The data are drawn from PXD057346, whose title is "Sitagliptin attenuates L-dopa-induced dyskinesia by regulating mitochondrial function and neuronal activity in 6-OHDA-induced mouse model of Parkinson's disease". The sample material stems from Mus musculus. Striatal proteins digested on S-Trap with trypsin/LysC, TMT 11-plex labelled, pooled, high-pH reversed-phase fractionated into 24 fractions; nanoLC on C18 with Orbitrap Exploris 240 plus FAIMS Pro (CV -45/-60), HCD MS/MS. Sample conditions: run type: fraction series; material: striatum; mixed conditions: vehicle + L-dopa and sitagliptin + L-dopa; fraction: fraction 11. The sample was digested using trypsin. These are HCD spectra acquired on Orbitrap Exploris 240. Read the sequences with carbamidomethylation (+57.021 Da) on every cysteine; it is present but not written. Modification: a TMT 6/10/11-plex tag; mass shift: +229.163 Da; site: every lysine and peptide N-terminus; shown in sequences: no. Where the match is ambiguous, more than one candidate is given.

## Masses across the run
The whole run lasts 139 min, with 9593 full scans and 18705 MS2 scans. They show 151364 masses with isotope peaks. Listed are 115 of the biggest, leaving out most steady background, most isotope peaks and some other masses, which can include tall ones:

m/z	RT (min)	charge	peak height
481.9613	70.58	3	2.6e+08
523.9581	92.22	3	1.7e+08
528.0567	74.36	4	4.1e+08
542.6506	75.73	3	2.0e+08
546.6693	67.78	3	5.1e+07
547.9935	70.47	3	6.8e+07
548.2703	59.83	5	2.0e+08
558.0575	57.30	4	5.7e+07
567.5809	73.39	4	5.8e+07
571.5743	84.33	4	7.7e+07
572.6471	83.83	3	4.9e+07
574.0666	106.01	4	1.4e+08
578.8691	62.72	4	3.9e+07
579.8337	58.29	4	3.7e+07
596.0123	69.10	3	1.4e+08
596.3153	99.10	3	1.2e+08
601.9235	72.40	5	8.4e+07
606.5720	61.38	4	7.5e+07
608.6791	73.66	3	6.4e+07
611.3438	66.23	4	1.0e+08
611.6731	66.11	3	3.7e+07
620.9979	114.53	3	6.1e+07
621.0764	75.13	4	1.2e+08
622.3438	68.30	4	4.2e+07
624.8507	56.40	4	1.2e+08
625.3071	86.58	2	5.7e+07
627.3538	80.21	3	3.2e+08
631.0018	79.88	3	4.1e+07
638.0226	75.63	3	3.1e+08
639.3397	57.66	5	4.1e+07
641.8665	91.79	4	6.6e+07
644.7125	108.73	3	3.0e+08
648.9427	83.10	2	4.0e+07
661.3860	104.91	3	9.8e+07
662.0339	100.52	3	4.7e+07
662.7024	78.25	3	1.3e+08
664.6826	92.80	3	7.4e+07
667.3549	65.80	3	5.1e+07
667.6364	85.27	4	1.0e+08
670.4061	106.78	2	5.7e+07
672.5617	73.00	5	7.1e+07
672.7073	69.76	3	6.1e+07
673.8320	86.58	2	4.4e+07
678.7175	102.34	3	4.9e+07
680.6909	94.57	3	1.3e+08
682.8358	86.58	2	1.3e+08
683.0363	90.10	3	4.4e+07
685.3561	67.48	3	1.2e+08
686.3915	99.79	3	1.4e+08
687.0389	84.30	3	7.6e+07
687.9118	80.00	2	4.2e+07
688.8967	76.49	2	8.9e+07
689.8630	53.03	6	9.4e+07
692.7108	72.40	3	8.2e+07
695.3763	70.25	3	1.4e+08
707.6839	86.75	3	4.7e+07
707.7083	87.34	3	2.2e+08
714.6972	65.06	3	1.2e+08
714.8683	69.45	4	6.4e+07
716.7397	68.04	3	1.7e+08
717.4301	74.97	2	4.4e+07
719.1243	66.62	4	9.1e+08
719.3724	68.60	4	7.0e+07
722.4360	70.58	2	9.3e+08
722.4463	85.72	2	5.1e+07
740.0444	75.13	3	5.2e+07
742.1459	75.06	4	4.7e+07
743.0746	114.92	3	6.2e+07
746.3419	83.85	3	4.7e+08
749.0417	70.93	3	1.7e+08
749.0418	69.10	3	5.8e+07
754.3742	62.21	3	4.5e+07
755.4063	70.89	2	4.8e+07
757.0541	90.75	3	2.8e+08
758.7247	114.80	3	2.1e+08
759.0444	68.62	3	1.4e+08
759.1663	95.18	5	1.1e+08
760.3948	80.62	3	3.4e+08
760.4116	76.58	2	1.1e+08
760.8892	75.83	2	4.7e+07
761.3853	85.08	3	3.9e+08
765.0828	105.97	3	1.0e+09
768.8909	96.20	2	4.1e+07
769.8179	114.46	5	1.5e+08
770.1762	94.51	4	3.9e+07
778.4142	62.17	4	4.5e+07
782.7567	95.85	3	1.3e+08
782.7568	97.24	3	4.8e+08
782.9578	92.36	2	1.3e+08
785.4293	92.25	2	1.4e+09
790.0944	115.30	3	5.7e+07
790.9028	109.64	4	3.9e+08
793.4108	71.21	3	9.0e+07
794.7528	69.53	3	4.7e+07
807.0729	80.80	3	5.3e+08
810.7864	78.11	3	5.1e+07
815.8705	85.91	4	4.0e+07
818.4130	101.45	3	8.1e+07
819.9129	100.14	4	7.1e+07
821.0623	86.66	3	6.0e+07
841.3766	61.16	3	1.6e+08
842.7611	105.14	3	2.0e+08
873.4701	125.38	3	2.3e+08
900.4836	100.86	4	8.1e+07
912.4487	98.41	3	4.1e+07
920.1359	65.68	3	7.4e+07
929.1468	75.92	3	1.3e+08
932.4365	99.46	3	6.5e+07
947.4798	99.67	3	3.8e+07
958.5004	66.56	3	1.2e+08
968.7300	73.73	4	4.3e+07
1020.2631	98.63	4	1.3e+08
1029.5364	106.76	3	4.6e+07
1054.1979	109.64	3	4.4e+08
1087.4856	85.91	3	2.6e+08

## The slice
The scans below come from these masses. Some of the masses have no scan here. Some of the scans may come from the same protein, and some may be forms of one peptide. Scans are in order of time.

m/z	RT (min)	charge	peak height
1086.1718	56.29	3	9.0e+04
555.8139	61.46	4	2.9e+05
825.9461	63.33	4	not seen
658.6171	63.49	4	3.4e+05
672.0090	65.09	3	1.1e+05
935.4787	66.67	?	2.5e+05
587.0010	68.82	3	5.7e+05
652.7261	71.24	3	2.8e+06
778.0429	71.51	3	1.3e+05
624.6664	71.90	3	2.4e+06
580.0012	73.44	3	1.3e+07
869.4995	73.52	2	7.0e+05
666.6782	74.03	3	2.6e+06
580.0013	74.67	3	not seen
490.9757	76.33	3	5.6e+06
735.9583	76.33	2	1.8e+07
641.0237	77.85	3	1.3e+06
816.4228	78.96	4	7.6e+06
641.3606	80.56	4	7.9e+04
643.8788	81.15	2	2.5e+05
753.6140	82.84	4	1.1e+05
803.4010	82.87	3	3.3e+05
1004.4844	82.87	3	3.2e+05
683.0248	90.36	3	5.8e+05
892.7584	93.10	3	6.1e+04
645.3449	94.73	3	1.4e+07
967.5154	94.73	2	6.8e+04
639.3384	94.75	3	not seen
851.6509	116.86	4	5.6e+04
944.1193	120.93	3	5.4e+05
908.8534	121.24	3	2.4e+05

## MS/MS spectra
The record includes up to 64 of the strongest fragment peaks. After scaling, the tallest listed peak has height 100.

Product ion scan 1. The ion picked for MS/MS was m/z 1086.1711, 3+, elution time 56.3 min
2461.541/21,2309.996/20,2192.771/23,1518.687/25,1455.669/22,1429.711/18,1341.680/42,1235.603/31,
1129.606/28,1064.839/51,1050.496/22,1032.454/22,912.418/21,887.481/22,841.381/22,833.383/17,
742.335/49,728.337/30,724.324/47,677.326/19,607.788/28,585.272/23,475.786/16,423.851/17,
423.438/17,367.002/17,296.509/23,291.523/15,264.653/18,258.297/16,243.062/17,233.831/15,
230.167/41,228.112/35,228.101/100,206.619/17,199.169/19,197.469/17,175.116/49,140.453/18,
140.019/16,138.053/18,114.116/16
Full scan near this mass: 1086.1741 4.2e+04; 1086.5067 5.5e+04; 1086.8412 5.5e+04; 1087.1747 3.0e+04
Possible sequences:
#1 YSEDSRETTGGAPTM(+15.99)SPDLEQEQLTIR (strong, 90%)
Peak annotations: {"parent-CH4SO^3": 1064.839, "b12^2": 742.335, "y1": 175.116, "b4": 724.324, "y11": 1341.680, "tag ion": 230.167, "y9": 1129.606, "y7": 887.481, "b14^2": 841.381}

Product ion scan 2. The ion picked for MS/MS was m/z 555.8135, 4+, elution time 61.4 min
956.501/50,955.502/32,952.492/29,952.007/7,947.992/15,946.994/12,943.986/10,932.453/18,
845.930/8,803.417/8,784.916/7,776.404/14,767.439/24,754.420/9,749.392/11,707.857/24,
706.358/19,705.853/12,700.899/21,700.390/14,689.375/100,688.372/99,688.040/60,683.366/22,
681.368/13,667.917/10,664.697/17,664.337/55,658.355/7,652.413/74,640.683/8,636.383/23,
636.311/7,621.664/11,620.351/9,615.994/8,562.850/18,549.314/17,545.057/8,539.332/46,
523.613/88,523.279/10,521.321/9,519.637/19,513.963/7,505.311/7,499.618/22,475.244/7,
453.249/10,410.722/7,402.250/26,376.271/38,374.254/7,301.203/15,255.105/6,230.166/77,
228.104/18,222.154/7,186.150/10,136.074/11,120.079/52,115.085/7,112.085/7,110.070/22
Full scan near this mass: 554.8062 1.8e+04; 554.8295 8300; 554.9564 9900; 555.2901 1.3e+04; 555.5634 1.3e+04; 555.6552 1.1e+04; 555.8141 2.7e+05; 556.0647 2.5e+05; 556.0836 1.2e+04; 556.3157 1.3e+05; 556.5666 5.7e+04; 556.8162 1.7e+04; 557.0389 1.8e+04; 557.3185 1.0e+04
Possible sequences:
#1 ATFDREFKDLYK (very strong, 99%)
Peak annotations: {"b9^3": 523.613, "tag ion": 230.166, "y3": 652.413, "b4": 664.337, "immonium F": 120.079, "y2": 539.332, "y1": 376.271, "b2": 402.250, "y4": 767.439, "y6^2": 636.383, "y7^2": 700.899, "y8^3": 519.637, "b6-NH3": 932.453, "y5^2": 562.850, "b3": 549.314, "b1": 301.203, "b9-NH3^2": 776.404, "immonium Y": 136.074, "internal EFKD": 749.392, "a3": 521.321, "internal FKD": 620.351, "b5-NH3": 803.417, "y11^3": 640.683, "b6^2": 475.244, "b5^2": 410.722, "immonium R-NH3": 112.085, "a2": 374.254, "y11-NH3^2": 952.007, "b9^2": 784.916}

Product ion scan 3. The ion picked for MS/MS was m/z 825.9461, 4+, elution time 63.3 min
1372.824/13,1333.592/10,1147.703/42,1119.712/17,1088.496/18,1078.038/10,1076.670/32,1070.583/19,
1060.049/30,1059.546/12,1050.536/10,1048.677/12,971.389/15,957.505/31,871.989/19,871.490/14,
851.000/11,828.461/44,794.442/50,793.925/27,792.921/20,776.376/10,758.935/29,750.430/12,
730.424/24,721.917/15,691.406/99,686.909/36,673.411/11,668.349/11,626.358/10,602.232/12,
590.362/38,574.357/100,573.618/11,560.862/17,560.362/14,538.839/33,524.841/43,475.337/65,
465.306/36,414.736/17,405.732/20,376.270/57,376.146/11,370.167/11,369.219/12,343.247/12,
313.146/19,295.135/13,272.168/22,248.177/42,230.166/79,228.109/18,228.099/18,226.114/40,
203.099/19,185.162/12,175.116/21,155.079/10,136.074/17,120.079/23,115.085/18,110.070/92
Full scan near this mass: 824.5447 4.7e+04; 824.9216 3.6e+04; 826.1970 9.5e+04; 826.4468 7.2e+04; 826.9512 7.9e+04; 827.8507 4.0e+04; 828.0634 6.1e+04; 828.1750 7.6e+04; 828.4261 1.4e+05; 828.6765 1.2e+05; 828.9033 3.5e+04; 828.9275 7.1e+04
Possible sequences:
#1 LKQTFAPQSGPQSSSDILEHTDVK (very strong, 99%)
Peak annotations: {"b6^2": 574.357, "y4": 691.406, "immonium H": 110.070, "tag ion": 230.166, "y2": 475.337, "y1": 376.270, "y5": 828.461, "b6": 1147.703, "internal PQ": 226.114, "y3": 590.362, "b4^2": 465.306, "b8^2": 686.909, "b5^2": 538.839, "b5": 1076.670, "y6": 957.505, "b10^2": 758.935, "b9^2": 730.424, "immonium F": 120.079, "y5-H2O^2": 405.732, "b12^2+i": 871.989, "y7": 1070.583, "internal PQS": 313.146, "y5^2": 414.736, "a6": 1119.712, "b9-NH3^2": 721.917, "b12^2": 871.490, "b8": 1372.824, "internal PQS-H2O": 295.135, "b10-NH3^2": 750.430, "b1": 343.247, "a5": 1048.677, "b16^2": 1059.546, "internal PQSSSD": 602.232, "internal PQSG": 370.167, "b16-H2O^2": 1050.536, "internal GP": 155.079}

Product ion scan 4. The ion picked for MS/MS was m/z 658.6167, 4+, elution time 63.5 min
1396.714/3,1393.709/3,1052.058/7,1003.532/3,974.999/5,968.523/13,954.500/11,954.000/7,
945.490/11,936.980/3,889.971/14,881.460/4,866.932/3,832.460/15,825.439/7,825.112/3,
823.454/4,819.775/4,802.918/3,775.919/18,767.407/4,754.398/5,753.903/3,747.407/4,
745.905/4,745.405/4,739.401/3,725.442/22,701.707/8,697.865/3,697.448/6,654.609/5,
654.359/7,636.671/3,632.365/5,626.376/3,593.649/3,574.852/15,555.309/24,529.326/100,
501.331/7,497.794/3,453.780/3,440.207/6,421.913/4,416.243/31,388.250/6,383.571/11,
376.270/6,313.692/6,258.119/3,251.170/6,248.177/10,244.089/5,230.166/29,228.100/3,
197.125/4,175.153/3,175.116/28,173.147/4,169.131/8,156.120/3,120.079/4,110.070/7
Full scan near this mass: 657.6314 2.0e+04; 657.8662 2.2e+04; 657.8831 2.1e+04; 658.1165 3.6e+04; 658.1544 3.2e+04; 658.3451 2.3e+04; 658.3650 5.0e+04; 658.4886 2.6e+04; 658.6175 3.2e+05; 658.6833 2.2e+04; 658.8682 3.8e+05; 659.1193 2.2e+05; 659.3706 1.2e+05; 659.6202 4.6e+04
Possible sequences:
#1 WLPVQDLGTEDKKSGDR (very strong, 99%)
Peak annotations: {"b2": 529.326, "b1": 416.243, "tag ion": 230.166, "y1": 175.116, "y11^3": 555.309, "b4": 725.442, "y10^2": 775.919, "y6^2": 574.852, "y11^2": 832.460, "y12^2": 889.971, "b6": 968.523, "y6^3": 383.571, "y13^2+i": 954.500, "y13-NH3^2": 945.490, "internal PV-CO": 169.131, "y15^3": 701.707, "y15^2": 1052.058, "a2": 501.331, "y13^2": 954.000, "parent-NH3^4": 654.359, "internal PVQD": 440.207, "a1": 388.250, "a4": 697.448, "internal QD": 244.089, "parent-NH3^4+i": 654.609, "y7^2": 632.365, "y9^2": 747.407, "y12-NH3^2": 881.460, "internal PV": 197.125, "y7^3": 421.913, "y10-NH3^2": 767.407, "b16^3": 819.775, "y11-H2O^2": 823.454, "b3": 626.376, "y14^2": 1003.532, "y12^3": 593.649, "y16^3": 739.401}

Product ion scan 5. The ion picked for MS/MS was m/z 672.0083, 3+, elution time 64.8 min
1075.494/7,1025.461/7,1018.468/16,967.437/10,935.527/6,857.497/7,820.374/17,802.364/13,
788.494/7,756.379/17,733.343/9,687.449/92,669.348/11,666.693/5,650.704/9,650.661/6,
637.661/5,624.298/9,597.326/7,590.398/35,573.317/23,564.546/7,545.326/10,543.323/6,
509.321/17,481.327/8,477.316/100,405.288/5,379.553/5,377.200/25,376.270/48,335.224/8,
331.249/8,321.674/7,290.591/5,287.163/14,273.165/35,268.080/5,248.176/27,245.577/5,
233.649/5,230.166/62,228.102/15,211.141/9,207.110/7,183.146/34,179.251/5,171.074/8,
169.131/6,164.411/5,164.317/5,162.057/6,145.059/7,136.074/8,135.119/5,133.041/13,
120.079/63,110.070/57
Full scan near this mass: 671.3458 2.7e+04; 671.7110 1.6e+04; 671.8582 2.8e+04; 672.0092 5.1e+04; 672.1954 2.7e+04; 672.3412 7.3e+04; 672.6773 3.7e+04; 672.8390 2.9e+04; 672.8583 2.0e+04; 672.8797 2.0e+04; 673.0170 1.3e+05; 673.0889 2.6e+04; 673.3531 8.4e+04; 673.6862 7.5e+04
Possible sequences:
#1 M(+15.99)PVCSFN(+0.98)GSTPITK (strong, 90%)
Peak annotations: {"y2": 477.316, "y4": 687.449, "immonium F": 120.079, "tag ion": 230.166, "y1": 376.270, "y3": 590.398, "internal PI-CO": 183.146, "b1": 377.200, "b3": 573.317, "b5": 820.374, "b5-CH4SO": 756.379, "b3-CH4SO": 509.321, "b7-CH4SO": 1018.468, "b5-H2O": 802.364, "immonium C(cam)": 133.041, "b4-CH4SO": 669.348, "b6": 967.437, "a3": 545.326, "internal PI": 211.141, "b4": 733.343, "y4-H2O^2": 335.224, "b8-CH4SO": 1075.494, "y5": 788.494, "internal GS": 145.059}

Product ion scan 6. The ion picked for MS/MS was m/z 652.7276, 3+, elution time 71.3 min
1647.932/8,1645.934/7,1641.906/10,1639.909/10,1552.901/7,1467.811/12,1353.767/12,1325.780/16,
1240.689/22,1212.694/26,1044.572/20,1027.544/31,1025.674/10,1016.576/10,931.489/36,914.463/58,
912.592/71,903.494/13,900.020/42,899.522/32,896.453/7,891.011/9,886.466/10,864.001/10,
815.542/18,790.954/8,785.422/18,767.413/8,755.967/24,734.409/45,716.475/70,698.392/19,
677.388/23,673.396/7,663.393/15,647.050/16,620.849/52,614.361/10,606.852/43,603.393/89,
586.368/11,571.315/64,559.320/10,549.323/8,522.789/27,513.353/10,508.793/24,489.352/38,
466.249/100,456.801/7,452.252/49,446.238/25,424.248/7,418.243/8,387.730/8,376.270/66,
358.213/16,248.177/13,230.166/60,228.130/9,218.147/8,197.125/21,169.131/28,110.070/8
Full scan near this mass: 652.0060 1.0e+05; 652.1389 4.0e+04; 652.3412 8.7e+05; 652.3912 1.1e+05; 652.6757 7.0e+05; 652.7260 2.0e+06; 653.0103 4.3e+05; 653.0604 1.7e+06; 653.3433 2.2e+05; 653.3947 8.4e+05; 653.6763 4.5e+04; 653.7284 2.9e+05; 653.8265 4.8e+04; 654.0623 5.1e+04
Possible sequences:
#1 SELRSEIPVINLK (very strong, 99%)
Peak annotations: {"b6^2": 466.249, "y3": 603.393, "y6": 912.592, "y4": 716.475, "y1": 376.270, "b8^2": 571.315, "tag ion": 230.166, "b6-NH3": 914.463, "b9^2": 620.849, "b11^2": 734.409, "y2": 489.352, "b6": 931.489, "b7-NH3": 1027.544, "internal PV-CO": 169.131, "b7^2": 522.789, "a9": 1212.694, "b2": 446.238, "y11^2": 755.967, "b10^2": 677.388, "b9": 1240.689, "internal PV": 197.125, "b7": 1044.572, "b4-NH3": 698.392, "y5": 815.542, "b5-NH3": 785.422, "a10": 1325.780, "b4^2": 358.213, "parent-NH3^3": 647.050, "a6": 903.494, "b11": 1467.811, "b10": 1353.767, "y3-NH3": 586.368, "y7": 1025.674, "b3": 559.320, "a7": 1016.576, "internal IN": 228.130, "a2": 418.243, "b12^2": 790.954, "y6^2": 456.801, "internal PVIN": 424.248}

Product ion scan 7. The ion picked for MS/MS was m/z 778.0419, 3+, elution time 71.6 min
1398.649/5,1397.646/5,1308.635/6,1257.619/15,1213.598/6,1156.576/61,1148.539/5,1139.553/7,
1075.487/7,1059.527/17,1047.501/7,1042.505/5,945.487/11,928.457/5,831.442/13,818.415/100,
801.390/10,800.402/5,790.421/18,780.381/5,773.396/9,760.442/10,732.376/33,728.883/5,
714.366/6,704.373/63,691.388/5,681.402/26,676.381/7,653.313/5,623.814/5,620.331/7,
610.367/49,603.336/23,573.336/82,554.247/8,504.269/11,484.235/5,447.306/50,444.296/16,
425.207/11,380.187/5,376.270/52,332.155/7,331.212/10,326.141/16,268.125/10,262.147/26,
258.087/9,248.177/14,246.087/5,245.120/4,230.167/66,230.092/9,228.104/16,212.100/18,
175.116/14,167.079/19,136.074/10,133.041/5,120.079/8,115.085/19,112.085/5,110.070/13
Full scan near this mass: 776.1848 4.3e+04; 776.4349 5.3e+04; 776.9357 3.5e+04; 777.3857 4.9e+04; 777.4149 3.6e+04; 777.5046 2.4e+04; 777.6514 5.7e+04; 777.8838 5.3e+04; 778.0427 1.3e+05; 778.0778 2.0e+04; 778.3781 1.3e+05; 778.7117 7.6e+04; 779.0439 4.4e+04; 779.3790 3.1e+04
Possible sequences:
#1 TLEMNPCTPNNVEVLESR (very strong, 99%)
Peak annotations: {"b5": 818.415, "b3": 573.336, "tag ion": 230.167, "b4": 704.373, "y10": 1156.576, "y6": 732.376, "y2": 262.147, "y5": 603.336, "internal NP": 212.100, "a5": 790.421, "y9": 1059.527, "internal PNN": 326.141, "b2": 444.296, "y11": 1257.619, "y1": 175.116, "y7": 831.442, "y4": 504.269, "y8": 945.487, "internal PNNV": 425.207, "b1": 331.212, "b5-NH3": 801.390, "internal PC-CO": 230.092, "internal PC": 258.087, "internal PNNVE": 554.247, "y10-NH3": 1139.553, "a4": 676.381, "a7": 1047.501, "b7": 1075.487, "y6-H2O": 714.366, "b5-H2O": 800.402, "y8-NH3": 928.457, "immonium R-NH3": 112.085, "immonium C(cam)": 133.041, "internal MN": 246.087, "y9-NH3": 1042.505, "internal PNNVEV": 653.313, "y2-NH3": 245.120}

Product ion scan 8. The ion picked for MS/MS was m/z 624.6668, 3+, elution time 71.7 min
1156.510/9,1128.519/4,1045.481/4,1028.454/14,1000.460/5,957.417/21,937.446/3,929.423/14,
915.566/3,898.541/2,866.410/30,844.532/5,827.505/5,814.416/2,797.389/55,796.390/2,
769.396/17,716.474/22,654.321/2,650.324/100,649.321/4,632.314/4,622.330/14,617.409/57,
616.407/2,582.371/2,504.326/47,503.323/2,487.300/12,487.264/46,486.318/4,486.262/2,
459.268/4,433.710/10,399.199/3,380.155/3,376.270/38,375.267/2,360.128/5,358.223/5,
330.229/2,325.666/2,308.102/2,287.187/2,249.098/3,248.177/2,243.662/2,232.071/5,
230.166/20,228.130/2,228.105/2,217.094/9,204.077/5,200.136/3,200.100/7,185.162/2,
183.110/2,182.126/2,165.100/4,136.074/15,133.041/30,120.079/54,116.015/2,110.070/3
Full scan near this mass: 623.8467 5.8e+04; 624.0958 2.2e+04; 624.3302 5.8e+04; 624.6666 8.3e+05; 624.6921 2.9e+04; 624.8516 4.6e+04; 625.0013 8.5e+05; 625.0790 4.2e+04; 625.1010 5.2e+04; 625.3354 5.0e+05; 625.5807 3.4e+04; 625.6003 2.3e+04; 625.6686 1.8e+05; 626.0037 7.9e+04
Possible sequences:
#1 GAEYFCAQVLQK (very strong, 99%)
Peak annotations: {"b4": 650.324, "y3": 617.409, "b5": 797.389, "immonium F": 120.079, "y2": 504.326, "b3": 487.264, "y1": 376.270, "immonium C(cam)": 133.041, "y4": 716.474, "b6": 957.417, "tag ion": 230.166, "a5": 769.396, "immonium Y": 136.074, "b7": 1028.454, "a6": 929.423, "a4": 622.330, "y2-NH3": 487.300, "b8": 1156.510, "internal AQ": 200.100, "y5-NH3": 827.505, "internal CA-CO": 204.077, "internal CA": 232.071, "internal CAQ": 360.128, "b2": 358.223, "y5": 844.532, "a7": 1000.460, "y2-H2O": 486.318, "b4-H2O": 632.314, "a3": 459.268, "a8": 1128.519, "y6": 915.566, "internal QV-CO": 200.136, "b1": 287.187, "internal QV": 228.130, "internal FC": 308.102, "y6-NH3": 898.541, "a2": 330.229}

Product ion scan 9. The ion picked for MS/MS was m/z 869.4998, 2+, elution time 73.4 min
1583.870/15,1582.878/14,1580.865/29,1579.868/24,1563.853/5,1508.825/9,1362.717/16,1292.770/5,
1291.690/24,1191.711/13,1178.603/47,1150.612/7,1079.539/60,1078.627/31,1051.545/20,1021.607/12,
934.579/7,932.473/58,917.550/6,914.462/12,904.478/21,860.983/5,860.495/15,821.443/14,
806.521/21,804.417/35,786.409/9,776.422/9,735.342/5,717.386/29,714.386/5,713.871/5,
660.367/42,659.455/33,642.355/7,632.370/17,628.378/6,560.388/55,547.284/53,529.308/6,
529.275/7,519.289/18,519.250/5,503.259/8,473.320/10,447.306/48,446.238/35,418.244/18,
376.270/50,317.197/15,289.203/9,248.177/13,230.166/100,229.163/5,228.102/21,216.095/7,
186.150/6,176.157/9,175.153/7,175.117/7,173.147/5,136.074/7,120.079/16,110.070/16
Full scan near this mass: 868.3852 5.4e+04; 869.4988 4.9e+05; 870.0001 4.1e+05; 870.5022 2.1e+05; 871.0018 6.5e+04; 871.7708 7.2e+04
Possible sequences:
#1 SETLGSQFVLAK (very strong, 99%)
Peak annotations: {"tag ion": 230.166, "b8": 1079.539, "b7": 932.473, "y3": 560.388, "b3": 547.284, "y1": 376.270, "y2": 447.306, "b9": 1178.603, "b4": 660.367, "b2": 446.238, "b6": 804.417, "y4": 659.455, "y8": 1078.627, "b5": 717.386, "b10": 1291.690, "a7": 904.478, "y5": 806.521, "a8": 1051.545, "a2": 418.244, "a3": 519.289, "a4": 632.370, "b11": 1362.717, "immonium F": 120.079, "b1": 317.197, "parent-H2O^2": 860.495, "y9": 1191.711, "b7-H2O": 914.462, "y7": 1021.607, "b6-H2O": 786.409, "a6": 776.422, "a1": 289.203, "y6": 934.579, "a9": 1150.612, "b4-H2O": 642.355, "b3-H2O": 529.275, "internal SQ": 216.095, "y6-NH3": 917.550, "parent-NH3^2": 860.983}

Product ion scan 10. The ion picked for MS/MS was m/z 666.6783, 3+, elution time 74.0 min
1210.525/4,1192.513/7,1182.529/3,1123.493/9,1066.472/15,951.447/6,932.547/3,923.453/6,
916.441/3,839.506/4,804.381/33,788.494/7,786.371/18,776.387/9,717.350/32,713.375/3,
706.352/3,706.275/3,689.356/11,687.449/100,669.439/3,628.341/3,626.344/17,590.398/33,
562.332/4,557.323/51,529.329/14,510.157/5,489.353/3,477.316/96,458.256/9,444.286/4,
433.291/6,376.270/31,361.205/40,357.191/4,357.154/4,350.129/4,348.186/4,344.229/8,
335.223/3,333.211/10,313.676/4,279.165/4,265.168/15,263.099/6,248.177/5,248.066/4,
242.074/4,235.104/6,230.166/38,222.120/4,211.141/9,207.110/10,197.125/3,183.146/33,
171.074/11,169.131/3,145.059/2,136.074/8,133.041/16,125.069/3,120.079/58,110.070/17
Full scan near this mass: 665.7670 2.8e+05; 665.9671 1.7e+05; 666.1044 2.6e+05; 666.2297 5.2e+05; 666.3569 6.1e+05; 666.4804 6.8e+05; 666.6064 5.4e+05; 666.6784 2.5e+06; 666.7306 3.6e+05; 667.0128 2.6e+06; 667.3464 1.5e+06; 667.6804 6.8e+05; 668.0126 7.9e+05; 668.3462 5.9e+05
Against scan 5, the neutral mass is about 15.99 Da lighter. The peaks in common include scan 5's y1, y2, y3, y4 and y5. Shifted by that mass: scan 5's b1 to 361.205, b3 to 557.323, b4 to 717.350, b5 to 804.381, b6 to 951.447.
Possible sequences:
#1 MPVCSFN(+0.98)GSTPITK (very strong, 99%)
Peak annotations: {"y4": 687.449, "y2": 477.316, "immonium F": 120.079, "b3": 557.323, "b1": 361.205, "tag ion": 230.166, "y3": 590.398, "b5": 804.381, "internal PI-CO": 183.146, "b4": 717.350, "y1": 376.270, "b5-H2O": 786.371, "immonium C(cam)": 133.041, "b7": 1066.472, "a3": 529.329, "a4": 689.356, "a1": 333.211, "internal SF-CO": 207.110, "internal PI": 211.141, "a5": 776.387, "b2": 458.256, "b8": 1123.493, "y4^2": 344.229, "b9-H2O": 1192.513, "y5": 788.494, "b6": 951.447, "internal FN(+0.98)": 263.099, "internal SF": 235.104, "a6": 923.453, "internal CSFN(+0.98)": 510.157, "b9": 1210.525, "internal SFN(+0.98)": 350.129, "internal PVC": 357.154, "internal CS": 248.066, "internal PV-CO": 169.131, "a9": 1182.529, "internal PVCSFN(+0.98)": 706.275, "internal PV": 197.125, "y7": 932.547, "y4-H2O": 669.439, "y4-H2O^2": 335.223, "internal GS": 145.059}

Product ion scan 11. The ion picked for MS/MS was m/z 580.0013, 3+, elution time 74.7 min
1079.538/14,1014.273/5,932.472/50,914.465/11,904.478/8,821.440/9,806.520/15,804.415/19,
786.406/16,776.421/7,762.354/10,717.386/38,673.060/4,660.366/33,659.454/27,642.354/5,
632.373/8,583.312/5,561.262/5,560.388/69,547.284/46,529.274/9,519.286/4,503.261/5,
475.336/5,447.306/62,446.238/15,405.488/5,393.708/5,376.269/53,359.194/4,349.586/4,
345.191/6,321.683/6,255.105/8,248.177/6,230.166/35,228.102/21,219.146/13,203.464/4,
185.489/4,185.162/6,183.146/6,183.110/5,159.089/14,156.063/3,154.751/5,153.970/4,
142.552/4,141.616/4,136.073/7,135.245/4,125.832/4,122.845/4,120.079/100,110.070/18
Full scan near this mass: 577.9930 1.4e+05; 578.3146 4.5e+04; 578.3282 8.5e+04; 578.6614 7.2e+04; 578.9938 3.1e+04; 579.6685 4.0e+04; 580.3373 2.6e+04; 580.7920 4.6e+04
Same neutral mass as scan 9, in a different charge state. Shared peaks include that scan's b6, b7, b8, y1, y2, y3, y4 and y5.
Possible sequences:
#1 SETLGSQFVLAK (very strong, 99%)
Peak annotations: {"immonium F": 120.079, "y3": 560.388, "y2": 447.306, "y1": 376.269, "b7": 932.472, "b3": 547.284, "b5": 717.386, "tag ion": 230.166, "b4": 660.366, "y4": 659.454, "b6": 804.415, "b6-H2O": 786.406, "b2": 446.238, "y5": 806.520, "b8": 1079.538, "b7-H2O": 914.465, "b3-H2O": 529.274, "a7": 904.478, "a4": 632.373, "a6": 776.421, "b4-H2O": 642.354, "a3": 519.286}

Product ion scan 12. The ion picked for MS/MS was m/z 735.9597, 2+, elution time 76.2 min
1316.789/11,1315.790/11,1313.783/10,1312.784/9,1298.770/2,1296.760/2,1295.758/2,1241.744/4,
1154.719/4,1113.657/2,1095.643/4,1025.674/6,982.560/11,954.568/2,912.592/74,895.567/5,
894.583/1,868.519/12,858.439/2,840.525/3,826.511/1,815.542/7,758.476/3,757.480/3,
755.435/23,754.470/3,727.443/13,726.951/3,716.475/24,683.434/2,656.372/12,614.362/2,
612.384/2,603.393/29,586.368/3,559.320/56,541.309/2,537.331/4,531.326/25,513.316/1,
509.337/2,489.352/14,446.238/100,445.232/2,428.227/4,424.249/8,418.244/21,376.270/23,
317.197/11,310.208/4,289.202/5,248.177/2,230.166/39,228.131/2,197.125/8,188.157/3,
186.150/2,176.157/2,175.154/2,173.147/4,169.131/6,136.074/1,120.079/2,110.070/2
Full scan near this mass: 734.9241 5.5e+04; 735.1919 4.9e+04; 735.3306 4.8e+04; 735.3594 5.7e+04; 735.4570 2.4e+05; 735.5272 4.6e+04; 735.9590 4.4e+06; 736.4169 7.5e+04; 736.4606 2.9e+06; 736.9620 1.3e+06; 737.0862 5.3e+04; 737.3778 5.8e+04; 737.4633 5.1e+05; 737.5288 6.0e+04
Compared with scan 6, the neutral mass is about 485.26 Da lighter. The peaks in common include that scan's b3, y1, y2, y3, y4, y5, y6 and y7. Shifted by that mass: that scan's b9 to 755.435 (b5 here), b10 to 868.519 (b6 here), b11 to 982.560 (b7 here).
Possible sequences:
#1 SEIPVINLK (very strong, 99%)
Peak annotations: {"b2": 446.238, "y6": 912.592, "b3": 559.320, "tag ion": 230.166, "y3": 603.393, "a3": 531.326, "y4": 716.475, "b5": 755.435, "y1": 376.270, "a2": 418.244, "y2": 489.352, "parent-NH3^2": 727.443, "b4": 656.372, "b6": 868.519, "b1": 317.197, "b7": 982.560, "internal PV": 197.125, "internal PVIN": 424.249, "y5": 815.542, "internal PV-CO": 169.131, "y7": 1025.674, "y6-NH3": 895.567, "a1": 289.202, "b8": 1095.643, "internal PVINL": 537.331, "internal IPV": 310.208, "b2-H2O": 428.227, "y8": 1154.719, "a6": 840.525, "y3-NH3": 586.368, "parent-H2O^2": 726.951, "internal IN": 228.131, "a7": 954.568, "b3-H2O": 541.309}

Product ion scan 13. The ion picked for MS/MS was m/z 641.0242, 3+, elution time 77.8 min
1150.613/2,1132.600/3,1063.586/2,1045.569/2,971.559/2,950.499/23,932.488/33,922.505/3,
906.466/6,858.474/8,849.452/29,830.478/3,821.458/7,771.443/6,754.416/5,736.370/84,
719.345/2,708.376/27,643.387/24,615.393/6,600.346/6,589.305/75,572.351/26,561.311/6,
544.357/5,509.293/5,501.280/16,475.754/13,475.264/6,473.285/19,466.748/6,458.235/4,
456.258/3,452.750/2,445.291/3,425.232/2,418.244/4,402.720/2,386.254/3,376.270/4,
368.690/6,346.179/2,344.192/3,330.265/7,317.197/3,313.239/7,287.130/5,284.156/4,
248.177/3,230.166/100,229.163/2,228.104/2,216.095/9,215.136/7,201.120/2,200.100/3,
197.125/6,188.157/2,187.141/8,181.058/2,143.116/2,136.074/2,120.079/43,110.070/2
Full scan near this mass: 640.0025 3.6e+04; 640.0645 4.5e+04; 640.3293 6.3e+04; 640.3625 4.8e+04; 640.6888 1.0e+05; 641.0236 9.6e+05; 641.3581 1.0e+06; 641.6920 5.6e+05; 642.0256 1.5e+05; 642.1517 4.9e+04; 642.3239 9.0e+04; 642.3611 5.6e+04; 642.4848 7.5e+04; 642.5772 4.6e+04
Possible sequences:
#1 SPSFPIIQDSMLK (weak, 40%)
Peak annotations: {"tag ion": 230.166, "immonium F": 120.079, "y6-H2O": 932.488, "y6": 950.499, "a3": 473.285, "b3": 501.280, "y6^2": 475.754, "b6": 858.474, "y6-H2O^2": 466.748, "y11^2": 754.416, "y1": 376.270, "a2": 386.254, "b1": 317.197, "y7-H2O": 1045.569, "y7": 1063.586, "y5-H2O^2": 402.720, "b7": 971.559}

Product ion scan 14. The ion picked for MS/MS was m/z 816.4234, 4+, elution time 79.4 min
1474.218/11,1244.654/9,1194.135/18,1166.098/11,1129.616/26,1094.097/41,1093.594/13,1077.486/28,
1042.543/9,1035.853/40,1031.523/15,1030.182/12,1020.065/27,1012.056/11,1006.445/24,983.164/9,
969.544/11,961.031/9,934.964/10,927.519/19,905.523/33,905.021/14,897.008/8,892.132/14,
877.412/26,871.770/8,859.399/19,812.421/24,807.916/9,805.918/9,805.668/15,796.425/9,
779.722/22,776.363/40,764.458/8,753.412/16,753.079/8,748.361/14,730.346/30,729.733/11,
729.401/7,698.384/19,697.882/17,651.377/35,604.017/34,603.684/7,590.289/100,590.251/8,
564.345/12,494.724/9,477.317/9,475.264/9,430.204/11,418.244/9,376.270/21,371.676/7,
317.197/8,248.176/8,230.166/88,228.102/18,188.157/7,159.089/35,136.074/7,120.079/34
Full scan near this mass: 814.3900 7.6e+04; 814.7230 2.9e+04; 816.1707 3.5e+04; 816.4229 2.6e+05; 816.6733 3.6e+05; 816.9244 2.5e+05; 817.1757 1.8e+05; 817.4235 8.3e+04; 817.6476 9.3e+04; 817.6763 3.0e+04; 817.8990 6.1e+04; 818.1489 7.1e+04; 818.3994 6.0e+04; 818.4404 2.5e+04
Possible sequences:
#1 STGDWTEAFTEGKPVRDYLSSTK (very strong, 99%)
Peak annotations: {"b4": 590.289, "tag ion": 230.166, "b5": 776.363, "y4": 651.377, "immonium W": 159.089, "immonium F": 120.079, "b8": 1077.486, "y14^2": 1020.065, "b6": 877.412, "b7": 1006.445, "y1": 376.270, "y6": 927.519, "b6-H2O": 859.399, "y10^2+i": 698.384, "y10^2": 697.882, "y16^3+i": 753.412, "y12^2": 905.021, "y15^2": 1093.594, "y3": 564.345, "y13^2": 969.544, "y15^3+i": 729.733, "b13^2": 934.964, "y13-NH3^2": 961.031, "b3": 475.264, "y2": 477.317, "b2": 418.244, "y7": 1042.543, "b1": 317.197, "y16^3": 753.079, "y5": 764.458, "y12^3": 603.684, "immonium Y": 136.074, "y15^3": 729.401}

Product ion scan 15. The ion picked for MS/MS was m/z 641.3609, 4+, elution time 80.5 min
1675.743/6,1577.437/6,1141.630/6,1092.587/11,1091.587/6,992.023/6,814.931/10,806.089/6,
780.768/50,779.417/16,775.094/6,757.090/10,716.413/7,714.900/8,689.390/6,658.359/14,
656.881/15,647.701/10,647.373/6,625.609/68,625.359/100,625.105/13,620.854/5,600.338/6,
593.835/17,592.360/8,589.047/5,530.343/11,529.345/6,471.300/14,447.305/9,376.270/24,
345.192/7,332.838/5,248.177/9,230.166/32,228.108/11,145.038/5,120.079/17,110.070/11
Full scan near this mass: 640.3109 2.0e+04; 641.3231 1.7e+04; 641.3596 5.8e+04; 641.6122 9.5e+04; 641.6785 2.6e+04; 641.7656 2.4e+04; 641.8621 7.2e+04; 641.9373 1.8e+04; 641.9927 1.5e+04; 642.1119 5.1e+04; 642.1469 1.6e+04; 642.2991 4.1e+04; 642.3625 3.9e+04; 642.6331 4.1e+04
Possible sequences:
#1 DAQAKVDELEAALRM(+15.99)AK (very strong, 99%)
Peak annotations: {"parent-CH4SO^4": 625.359, "parent-CH4SO^4+i": 625.609, "tag ion": 230.166, "y1": 376.270, "b7^2": 593.835, "b10^2": 779.417, "b8^2": 658.359, "y3-CH4SO": 530.343, "b11^2": 814.931, "y2": 447.305, "b9^2": 714.900, "b1": 345.192}

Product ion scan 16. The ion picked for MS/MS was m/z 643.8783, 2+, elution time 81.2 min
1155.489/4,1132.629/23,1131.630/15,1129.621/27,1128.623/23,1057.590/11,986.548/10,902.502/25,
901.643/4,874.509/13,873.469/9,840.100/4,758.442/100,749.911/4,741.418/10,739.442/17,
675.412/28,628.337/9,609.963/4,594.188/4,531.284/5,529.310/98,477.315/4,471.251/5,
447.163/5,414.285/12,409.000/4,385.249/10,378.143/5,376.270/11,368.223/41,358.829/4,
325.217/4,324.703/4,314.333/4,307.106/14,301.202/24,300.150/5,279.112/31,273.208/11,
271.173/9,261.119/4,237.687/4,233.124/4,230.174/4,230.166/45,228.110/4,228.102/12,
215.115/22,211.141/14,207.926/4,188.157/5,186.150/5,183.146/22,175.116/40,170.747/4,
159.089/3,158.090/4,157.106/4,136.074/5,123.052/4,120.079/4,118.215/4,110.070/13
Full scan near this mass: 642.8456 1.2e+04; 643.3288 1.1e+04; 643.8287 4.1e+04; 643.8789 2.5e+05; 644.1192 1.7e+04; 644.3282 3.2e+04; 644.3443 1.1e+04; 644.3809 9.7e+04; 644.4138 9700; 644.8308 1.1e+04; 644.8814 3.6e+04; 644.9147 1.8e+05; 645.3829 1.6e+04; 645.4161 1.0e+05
Possible sequences:
#1 ALDLPYPLR (very strong, 98%)
Peak annotations: {"y6": 758.442, "b3": 529.310, "tag ion": 230.166, "y3-NH3": 368.223, "y1": 175.116, "b6": 902.502, "b1": 301.202, "internal LP-CO": 183.146, "b5": 739.442, "internal LP": 211.141, "a6": 874.509, "b2": 414.285, "a1": 273.208, "y8": 986.548, "y3": 385.249, "y6-NH3": 741.418, "y7": 873.469, "y5-NH3": 628.337, "y2-NH3": 271.173, "immonium Y": 136.074, "internal LPYP": 471.251, "y4-NH3": 531.284, "internal PY-CO": 233.124, "y1-NH3": 158.090, "y1-H2O": 157.106, "internal PY": 261.119}

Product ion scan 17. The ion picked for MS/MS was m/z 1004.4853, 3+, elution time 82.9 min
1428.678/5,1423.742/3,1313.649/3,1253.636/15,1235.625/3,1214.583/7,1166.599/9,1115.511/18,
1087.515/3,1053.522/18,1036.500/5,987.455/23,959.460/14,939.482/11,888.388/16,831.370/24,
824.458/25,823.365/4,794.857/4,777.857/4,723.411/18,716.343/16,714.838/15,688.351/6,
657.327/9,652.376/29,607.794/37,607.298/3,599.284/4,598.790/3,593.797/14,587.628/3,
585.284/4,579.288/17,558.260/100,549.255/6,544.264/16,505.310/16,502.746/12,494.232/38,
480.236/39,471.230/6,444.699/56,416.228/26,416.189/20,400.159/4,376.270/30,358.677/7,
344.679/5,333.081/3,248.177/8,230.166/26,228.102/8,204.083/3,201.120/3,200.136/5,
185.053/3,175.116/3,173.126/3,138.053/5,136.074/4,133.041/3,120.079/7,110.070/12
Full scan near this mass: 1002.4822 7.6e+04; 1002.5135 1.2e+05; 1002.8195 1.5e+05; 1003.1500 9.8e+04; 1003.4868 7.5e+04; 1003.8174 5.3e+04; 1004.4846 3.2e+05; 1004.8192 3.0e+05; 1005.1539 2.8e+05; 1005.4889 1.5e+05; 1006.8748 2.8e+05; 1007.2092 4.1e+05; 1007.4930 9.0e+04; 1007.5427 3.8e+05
Possible sequences:
#1 ADYHDGVQVVDCGLSLNDTAFEK (very strong, 99%)
Peak annotations: {"b8^2": 558.260, "b6^2": 444.699, "b7^2": 494.232, "b9^2": 607.794, "y1": 376.270, "y3": 652.376, "b2": 416.228, "tag ion": 230.166, "y5": 824.458, "b5": 831.370, "b7": 987.455, "b5^2": 416.189, "y4": 723.411, "y7": 1053.522, "b8": 1115.511, "b3": 579.288, "y2": 505.310, "b6": 888.388, "b4": 716.343, "b11^2": 714.838, "y9": 1253.636, "a7": 959.460, "immonium H": 110.070, "y6": 939.482, "b10^2": 657.327, "y8": 1166.599, "b9": 1214.583, "immonium F": 120.079, "b4^2": 358.677, "b8-H2O^2": 549.255, "a4": 688.351, "b11": 1428.678, "y7-NH3": 1036.500, "b13^2": 823.365, "b9-NH3^2": 599.284, "b12^2": 794.857, "immonium Y": 136.074, "internal LS-CO": 173.126, "y11": 1423.742, "b10": 1313.649, "internal DCG": 333.081, "b9-H2O^2": 598.790, "internal LS": 201.120, "y9-H2O": 1235.625, "a8": 1087.515, "immonium C(cam)": 133.041}

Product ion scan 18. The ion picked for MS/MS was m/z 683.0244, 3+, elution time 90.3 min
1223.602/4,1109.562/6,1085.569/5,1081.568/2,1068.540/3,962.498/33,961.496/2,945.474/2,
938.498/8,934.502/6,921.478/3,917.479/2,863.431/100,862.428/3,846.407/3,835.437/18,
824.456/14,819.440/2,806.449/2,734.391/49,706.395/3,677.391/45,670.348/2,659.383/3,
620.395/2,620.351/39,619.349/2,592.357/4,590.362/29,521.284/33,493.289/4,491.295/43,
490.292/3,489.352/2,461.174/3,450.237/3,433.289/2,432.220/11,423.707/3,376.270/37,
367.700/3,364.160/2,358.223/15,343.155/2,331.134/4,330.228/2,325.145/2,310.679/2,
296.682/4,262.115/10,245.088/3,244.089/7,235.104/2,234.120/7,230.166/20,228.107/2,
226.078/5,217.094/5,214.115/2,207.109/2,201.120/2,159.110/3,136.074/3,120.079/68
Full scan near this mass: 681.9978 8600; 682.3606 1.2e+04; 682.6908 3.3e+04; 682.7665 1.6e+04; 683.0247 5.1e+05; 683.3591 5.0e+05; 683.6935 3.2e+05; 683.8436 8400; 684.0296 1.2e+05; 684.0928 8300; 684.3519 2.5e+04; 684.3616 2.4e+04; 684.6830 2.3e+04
Possible sequences:
#1 QYVNEVFNFSVDK (very strong, 99%)
Peak annotations: {"b5": 863.431, "immonium F": 120.079, "b4": 734.391, "y4": 677.391, "y2": 491.295, "b3": 620.351, "y1": 376.270, "b6": 962.498, "b2": 521.284, "y3": 590.362, "tag ion": 230.166, "a5": 835.437, "b1": 358.223, "y5": 824.456, "internal FN": 262.115, "y6": 938.498, "internal NE": 244.089, "internal FN-CO": 234.120, "b7": 1109.562, "a6": 934.502, "y7": 1085.569, "internal FS-H2O": 217.094, "internal NE-H2O": 226.078, "b8": 1223.602, "a3": 592.357, "a2": 493.289, "b5-NH3": 846.407, "immonium Y": 136.074, "y7-NH3": 1068.540, "y6-NH3": 921.478, "y4-H2O": 659.383, "a4": 706.395, "internal FS-CO": 207.109, "a7": 1081.568, "a1": 330.228, "internal VNE": 343.155, "b6-NH3": 945.474, "y5-H2O": 806.449, "internal FS": 235.104, "internal VN": 214.115, "internal VNE-H2O": 325.145}

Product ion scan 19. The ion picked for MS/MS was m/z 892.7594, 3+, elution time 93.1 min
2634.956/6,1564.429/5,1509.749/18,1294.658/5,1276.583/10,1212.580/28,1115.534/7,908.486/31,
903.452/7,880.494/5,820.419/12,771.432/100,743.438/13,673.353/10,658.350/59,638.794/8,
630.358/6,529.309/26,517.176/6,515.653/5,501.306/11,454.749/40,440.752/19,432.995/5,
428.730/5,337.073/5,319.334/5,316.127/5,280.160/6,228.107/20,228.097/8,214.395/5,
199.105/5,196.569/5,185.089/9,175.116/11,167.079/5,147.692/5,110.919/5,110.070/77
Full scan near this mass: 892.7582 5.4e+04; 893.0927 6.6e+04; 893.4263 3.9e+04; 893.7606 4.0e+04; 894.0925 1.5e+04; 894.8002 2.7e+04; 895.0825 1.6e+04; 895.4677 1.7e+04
Possible sequences:
#1 LADELHM(+15.99)PSLPEM(+15.99)MFGDNVLR (very weak, 35%)
#2 LADELHM(+15.99)PSLPEMM(+15.99)FGDNVLR (very weak, 30%)
#3 LADELHMPSLPEM(+15.99)M(+15.99)FGDNVLR (very weak, 25%)
The doubt is over which residue is modified.
Peak annotations (top candidate): {"b5": 771.432, "immonium H": 110.070, "b4": 658.350, "b6^2": 454.749, "b6": 908.486, "b3": 529.309, "a5": 743.438, "y7": 820.419, "y1": 175.116, "y4": 501.306, "y6": 673.353, "internal PS": 185.089, "a4": 630.358, "a6": 880.494, "internal PS-H2O": 167.079}

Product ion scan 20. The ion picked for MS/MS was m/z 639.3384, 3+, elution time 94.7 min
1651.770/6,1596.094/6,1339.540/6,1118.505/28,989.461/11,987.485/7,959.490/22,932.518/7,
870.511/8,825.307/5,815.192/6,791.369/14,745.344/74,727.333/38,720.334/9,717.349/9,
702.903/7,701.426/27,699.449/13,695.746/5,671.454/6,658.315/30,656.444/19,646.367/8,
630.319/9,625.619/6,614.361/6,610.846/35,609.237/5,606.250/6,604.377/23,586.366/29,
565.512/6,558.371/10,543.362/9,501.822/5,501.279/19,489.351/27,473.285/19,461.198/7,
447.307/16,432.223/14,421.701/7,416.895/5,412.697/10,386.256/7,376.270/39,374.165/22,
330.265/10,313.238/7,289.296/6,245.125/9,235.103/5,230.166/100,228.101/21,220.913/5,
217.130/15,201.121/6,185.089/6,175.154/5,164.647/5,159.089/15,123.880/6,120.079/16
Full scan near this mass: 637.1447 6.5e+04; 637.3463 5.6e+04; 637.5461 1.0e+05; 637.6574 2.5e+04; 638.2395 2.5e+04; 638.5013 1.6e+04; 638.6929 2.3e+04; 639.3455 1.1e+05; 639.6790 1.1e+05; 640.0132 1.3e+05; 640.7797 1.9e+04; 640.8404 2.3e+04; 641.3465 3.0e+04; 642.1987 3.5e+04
Possible sequences:
#1 DSPESPFEVIID(-18.01)K (strong, 90%)
Peak annotations: {"tag ion": 230.166, "b5": 745.344, "y1": 376.270, "b5-H2O": 727.333, "b4": 658.315, "y3": 586.366, "b8": 1118.505, "internal PFE": 374.165, "a3": 501.279, "y2": 473.285, "immonium F": 120.079, "b2": 432.223, "y4": 699.449, "b7": 989.461, "a4": 630.319, "a5": 717.349, "internal ESPF": 461.198}

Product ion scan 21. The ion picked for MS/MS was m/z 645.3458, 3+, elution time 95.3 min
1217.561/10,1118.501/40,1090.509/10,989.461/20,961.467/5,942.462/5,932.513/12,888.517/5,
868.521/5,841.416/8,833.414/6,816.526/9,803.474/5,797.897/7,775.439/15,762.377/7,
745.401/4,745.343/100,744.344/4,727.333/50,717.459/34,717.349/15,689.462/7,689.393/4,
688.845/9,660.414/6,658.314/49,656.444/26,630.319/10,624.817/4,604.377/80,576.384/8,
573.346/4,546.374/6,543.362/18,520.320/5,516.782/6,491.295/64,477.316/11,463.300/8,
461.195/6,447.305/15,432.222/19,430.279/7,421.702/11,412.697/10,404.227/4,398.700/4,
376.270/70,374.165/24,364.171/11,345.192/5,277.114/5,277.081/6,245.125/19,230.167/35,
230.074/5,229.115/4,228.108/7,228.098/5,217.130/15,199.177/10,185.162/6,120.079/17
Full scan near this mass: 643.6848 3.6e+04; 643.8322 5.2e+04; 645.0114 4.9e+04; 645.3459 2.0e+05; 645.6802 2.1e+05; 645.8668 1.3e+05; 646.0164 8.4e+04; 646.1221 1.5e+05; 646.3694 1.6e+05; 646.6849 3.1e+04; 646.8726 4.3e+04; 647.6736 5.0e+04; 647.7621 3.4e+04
Relative to scan 20, the neutral mass is about 18.02 Da heavier. The peaks in common include scan 20's b2, b4, b5, b7, b8 and y1. Shifted by that mass: scan 20's y2 to 491.295, y3 to 604.377, y4 to 717.459.
Possible sequences:
#1 DSPESPFEVIIDK (very strong, 99%)
Peak annotations: {"b5": 745.343, "y3": 604.377, "y1": 376.270, "y2": 491.295, "b5-H2O": 727.333, "b4": 658.314, "b8": 1118.501, "tag ion": 230.167, "y4": 717.459, "internal PFE": 374.165, "b7": 989.461, "b2": 432.222, "internal PF": 245.125, "immonium F": 120.079, "a5": 717.349, "internal PF-CO": 217.130, "a8": 1090.509, "b9": 1217.561, "a4": 630.319, "y5": 816.526, "internal ESPF": 461.195, "internal FE": 277.114, "a7": 961.467, "b1": 345.192, "a2": 404.227, "internal EV": 229.115}

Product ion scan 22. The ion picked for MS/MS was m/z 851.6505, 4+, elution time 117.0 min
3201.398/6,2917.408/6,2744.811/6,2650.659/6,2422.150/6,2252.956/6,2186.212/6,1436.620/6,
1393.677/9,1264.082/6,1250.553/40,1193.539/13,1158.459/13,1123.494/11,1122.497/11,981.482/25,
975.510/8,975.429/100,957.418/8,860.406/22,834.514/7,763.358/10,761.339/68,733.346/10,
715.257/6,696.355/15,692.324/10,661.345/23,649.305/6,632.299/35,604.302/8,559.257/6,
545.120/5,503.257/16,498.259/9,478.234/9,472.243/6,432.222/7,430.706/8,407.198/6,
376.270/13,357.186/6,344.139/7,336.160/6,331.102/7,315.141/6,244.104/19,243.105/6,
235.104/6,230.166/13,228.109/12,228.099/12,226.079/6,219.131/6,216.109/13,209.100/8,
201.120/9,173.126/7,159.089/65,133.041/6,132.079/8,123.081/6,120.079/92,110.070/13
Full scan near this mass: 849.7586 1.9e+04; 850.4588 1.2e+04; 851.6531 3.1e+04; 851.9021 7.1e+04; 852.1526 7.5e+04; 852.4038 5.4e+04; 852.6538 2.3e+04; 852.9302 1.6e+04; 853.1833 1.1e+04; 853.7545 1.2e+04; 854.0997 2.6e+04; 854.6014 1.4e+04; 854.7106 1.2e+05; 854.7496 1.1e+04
Possible sequences:
#1 SDAEEVDFAGWLCSTIGLNQPSTPTHAASI (strong, 90%)
Peak annotations: {"b7": 975.429, "immonium F": 120.079, "b5": 761.339, "immonium W": 159.089, "b10": 1250.553, "b4": 632.299, "y10": 981.482, "b6": 860.406, "internal GW": 244.104, "b3": 503.257, "y7": 696.355, "b9": 1193.539, "internal GW-CO": 216.109, "immonium H": 110.070, "tag ion": 230.166, "b8+i": 1123.494, "b8": 1122.497, "a5": 733.346, "y14": 1393.677, "internal PTHAA": 478.234, "y2-H2O": 201.120, "y5": 498.259, "b7-H2O": 957.418, "a4": 604.302, "internal HA": 209.100, "internal EVD": 344.139, "b2": 432.222, "internal PTH": 336.160, "internal GWL": 357.186, "immonium C(cam)": 133.041, "internal AGW": 315.141, "internal PTHA": 407.198, "y2": 219.131, "internal NQ": 243.105, "y24-NH3^2": 1264.082, "b11": 1436.620}

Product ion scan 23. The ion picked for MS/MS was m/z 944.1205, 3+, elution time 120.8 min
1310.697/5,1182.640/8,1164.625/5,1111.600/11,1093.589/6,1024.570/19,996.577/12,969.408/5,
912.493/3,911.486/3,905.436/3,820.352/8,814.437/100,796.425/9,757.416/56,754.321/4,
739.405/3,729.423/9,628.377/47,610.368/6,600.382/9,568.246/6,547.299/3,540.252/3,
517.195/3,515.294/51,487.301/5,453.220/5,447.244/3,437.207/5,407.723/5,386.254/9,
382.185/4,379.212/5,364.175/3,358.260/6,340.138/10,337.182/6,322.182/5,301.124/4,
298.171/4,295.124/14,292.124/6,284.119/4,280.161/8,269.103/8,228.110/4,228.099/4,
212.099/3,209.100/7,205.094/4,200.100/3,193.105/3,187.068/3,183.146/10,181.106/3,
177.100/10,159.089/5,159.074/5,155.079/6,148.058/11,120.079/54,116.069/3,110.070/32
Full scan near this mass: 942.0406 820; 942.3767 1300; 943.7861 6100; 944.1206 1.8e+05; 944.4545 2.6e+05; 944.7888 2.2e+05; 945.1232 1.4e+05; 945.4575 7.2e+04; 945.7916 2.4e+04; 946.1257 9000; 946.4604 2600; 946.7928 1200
Possible sequences:
#1 GVEIEGPLSAQTNWDIAHMISGFE (very strong, 99%)
Peak annotations: {"b6": 814.437, "b5": 757.416, "immonium F": 120.079, "b3": 515.294, "b4": 628.377, "immonium H": 110.070, "b8": 1024.570, "y2": 295.124, "a8": 996.577, "y1": 148.058, "b9": 1111.600, "internal AHM": 340.138, "internal GF-CO": 177.100, "a4": 600.382, "a5": 729.423, "b2": 386.254, "b6-H2O": 796.425, "internal PLS-H2O": 280.161, "internal HM": 269.103, "b10": 1182.640, "y7": 820.352, "internal AH": 209.100, "b4-H2O": 610.368, "b9-H2O": 1093.589, "internal GP": 155.079, "internal SGF": 292.124, "a2": 358.260, "internal IAH": 322.182, "immonium W": 159.089, "internal DIAH": 437.207, "a3": 487.301, "internal IAHM": 453.220, "internal SA": 159.074, "b11": 1310.697, "b10-H2O": 1164.625, "internal HMI": 382.185, "internal GF": 205.094, "internal PLS": 298.171, "internal EGP": 284.119, "internal NW": 301.124, "internal AH-CO": 181.106, "b5-H2O": 739.405, "b7+i": 912.493, "internal EG": 187.068, "internal AQ": 200.100, "b7": 911.486, "internal TNWD": 517.195}

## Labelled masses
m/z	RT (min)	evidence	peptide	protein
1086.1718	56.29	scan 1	YSEDSRETTGGAPTM(+15.99)SPDLEQEQLTIR	Rtn3
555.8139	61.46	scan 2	ATFDREFKDLYK	Rtn3
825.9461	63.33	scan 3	LKQTFAPQSGPQSSSDILEHTDVK	Rtn3
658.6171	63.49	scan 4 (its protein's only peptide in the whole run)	WLPVQDLGTEDKKSGDR	Spcs1 (rests on one peptide)
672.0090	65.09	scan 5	M(+15.99)PVCSFN(+0.98)GSTPITK	Rtn3
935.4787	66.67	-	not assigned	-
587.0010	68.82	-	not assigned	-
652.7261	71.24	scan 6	SELRSEIPVINLK	Rtn3
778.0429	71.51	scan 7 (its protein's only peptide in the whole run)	TLEMNPCTPNNVEVLESR	Lifr (rests on one peptide)
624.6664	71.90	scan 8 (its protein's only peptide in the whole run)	GAEYFCAQVLQK	Clasp2 (or a close relative) (rests on one peptide)
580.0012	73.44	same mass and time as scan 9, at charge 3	SETLGSQFVLAK	Rtn3
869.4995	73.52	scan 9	SETLGSQFVLAK	Rtn3
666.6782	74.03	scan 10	MPVCSFN(+0.98)GSTPITK	Rtn3
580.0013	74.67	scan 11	SETLGSQFVLAK	Rtn3
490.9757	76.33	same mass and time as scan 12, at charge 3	SEIPVINLK	Rtn3
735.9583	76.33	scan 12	SEIPVINLK	Rtn3
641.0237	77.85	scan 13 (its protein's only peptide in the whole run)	SPSFPIIQDSMLK (only a guess)	Parp6, if the peptide is right (rests on one peptide)
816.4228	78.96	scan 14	STGDWTEAFTEGKPVRDYLSSTK	Rtn3
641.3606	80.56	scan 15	DAQAKVDELEAALRM(+15.99)AK	-
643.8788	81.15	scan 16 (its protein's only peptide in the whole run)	ALDLPYPLR	Zfyve26 (rests on one peptide)
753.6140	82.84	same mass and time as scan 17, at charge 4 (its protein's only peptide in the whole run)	ADYHDGVQVVDCGLSLNDTAFEK	Adgrl2 (rests on one peptide)
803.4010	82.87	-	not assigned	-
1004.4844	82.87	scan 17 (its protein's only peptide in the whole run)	ADYHDGVQVVDCGLSLNDTAFEK	Adgrl2 (rests on one peptide)
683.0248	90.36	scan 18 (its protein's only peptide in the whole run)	QYVNEVFNFSVDK	Gramd1b (rests on one peptide)
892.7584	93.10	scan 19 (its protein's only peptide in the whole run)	LADELHM(+15.99)PSLPEM(+15.99)MFGDNVLR (site uncertain)	Tiprl (rests on one peptide)
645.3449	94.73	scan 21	DSPESPFEVIIDK	Rtn3
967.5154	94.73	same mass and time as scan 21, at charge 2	DSPESPFEVIIDK	Rtn3
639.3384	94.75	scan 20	DSPESPFEVIID(-18.01)K	Rtn3
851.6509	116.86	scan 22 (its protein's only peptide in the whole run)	SDAEEVDFAGWLCSTIGLNQPSTPTHAASI	Map2k1 (rests on one peptide)
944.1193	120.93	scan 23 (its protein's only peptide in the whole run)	GVEIEGPLSAQTNWDIAHMISGFE	Psmb4 (rests on one peptide)
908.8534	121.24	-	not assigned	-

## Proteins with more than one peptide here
- Scans 1, 2, 3, 5, 6, 9, 10, 11, 12, 14, 20 and 21: 9 peptides of Reticulon-3 (Rtn3, Q9ES97). These scans cover residues 106-117, 229-253, 354-366, 373-409, 658-684 and 708-731 of its 964 residues.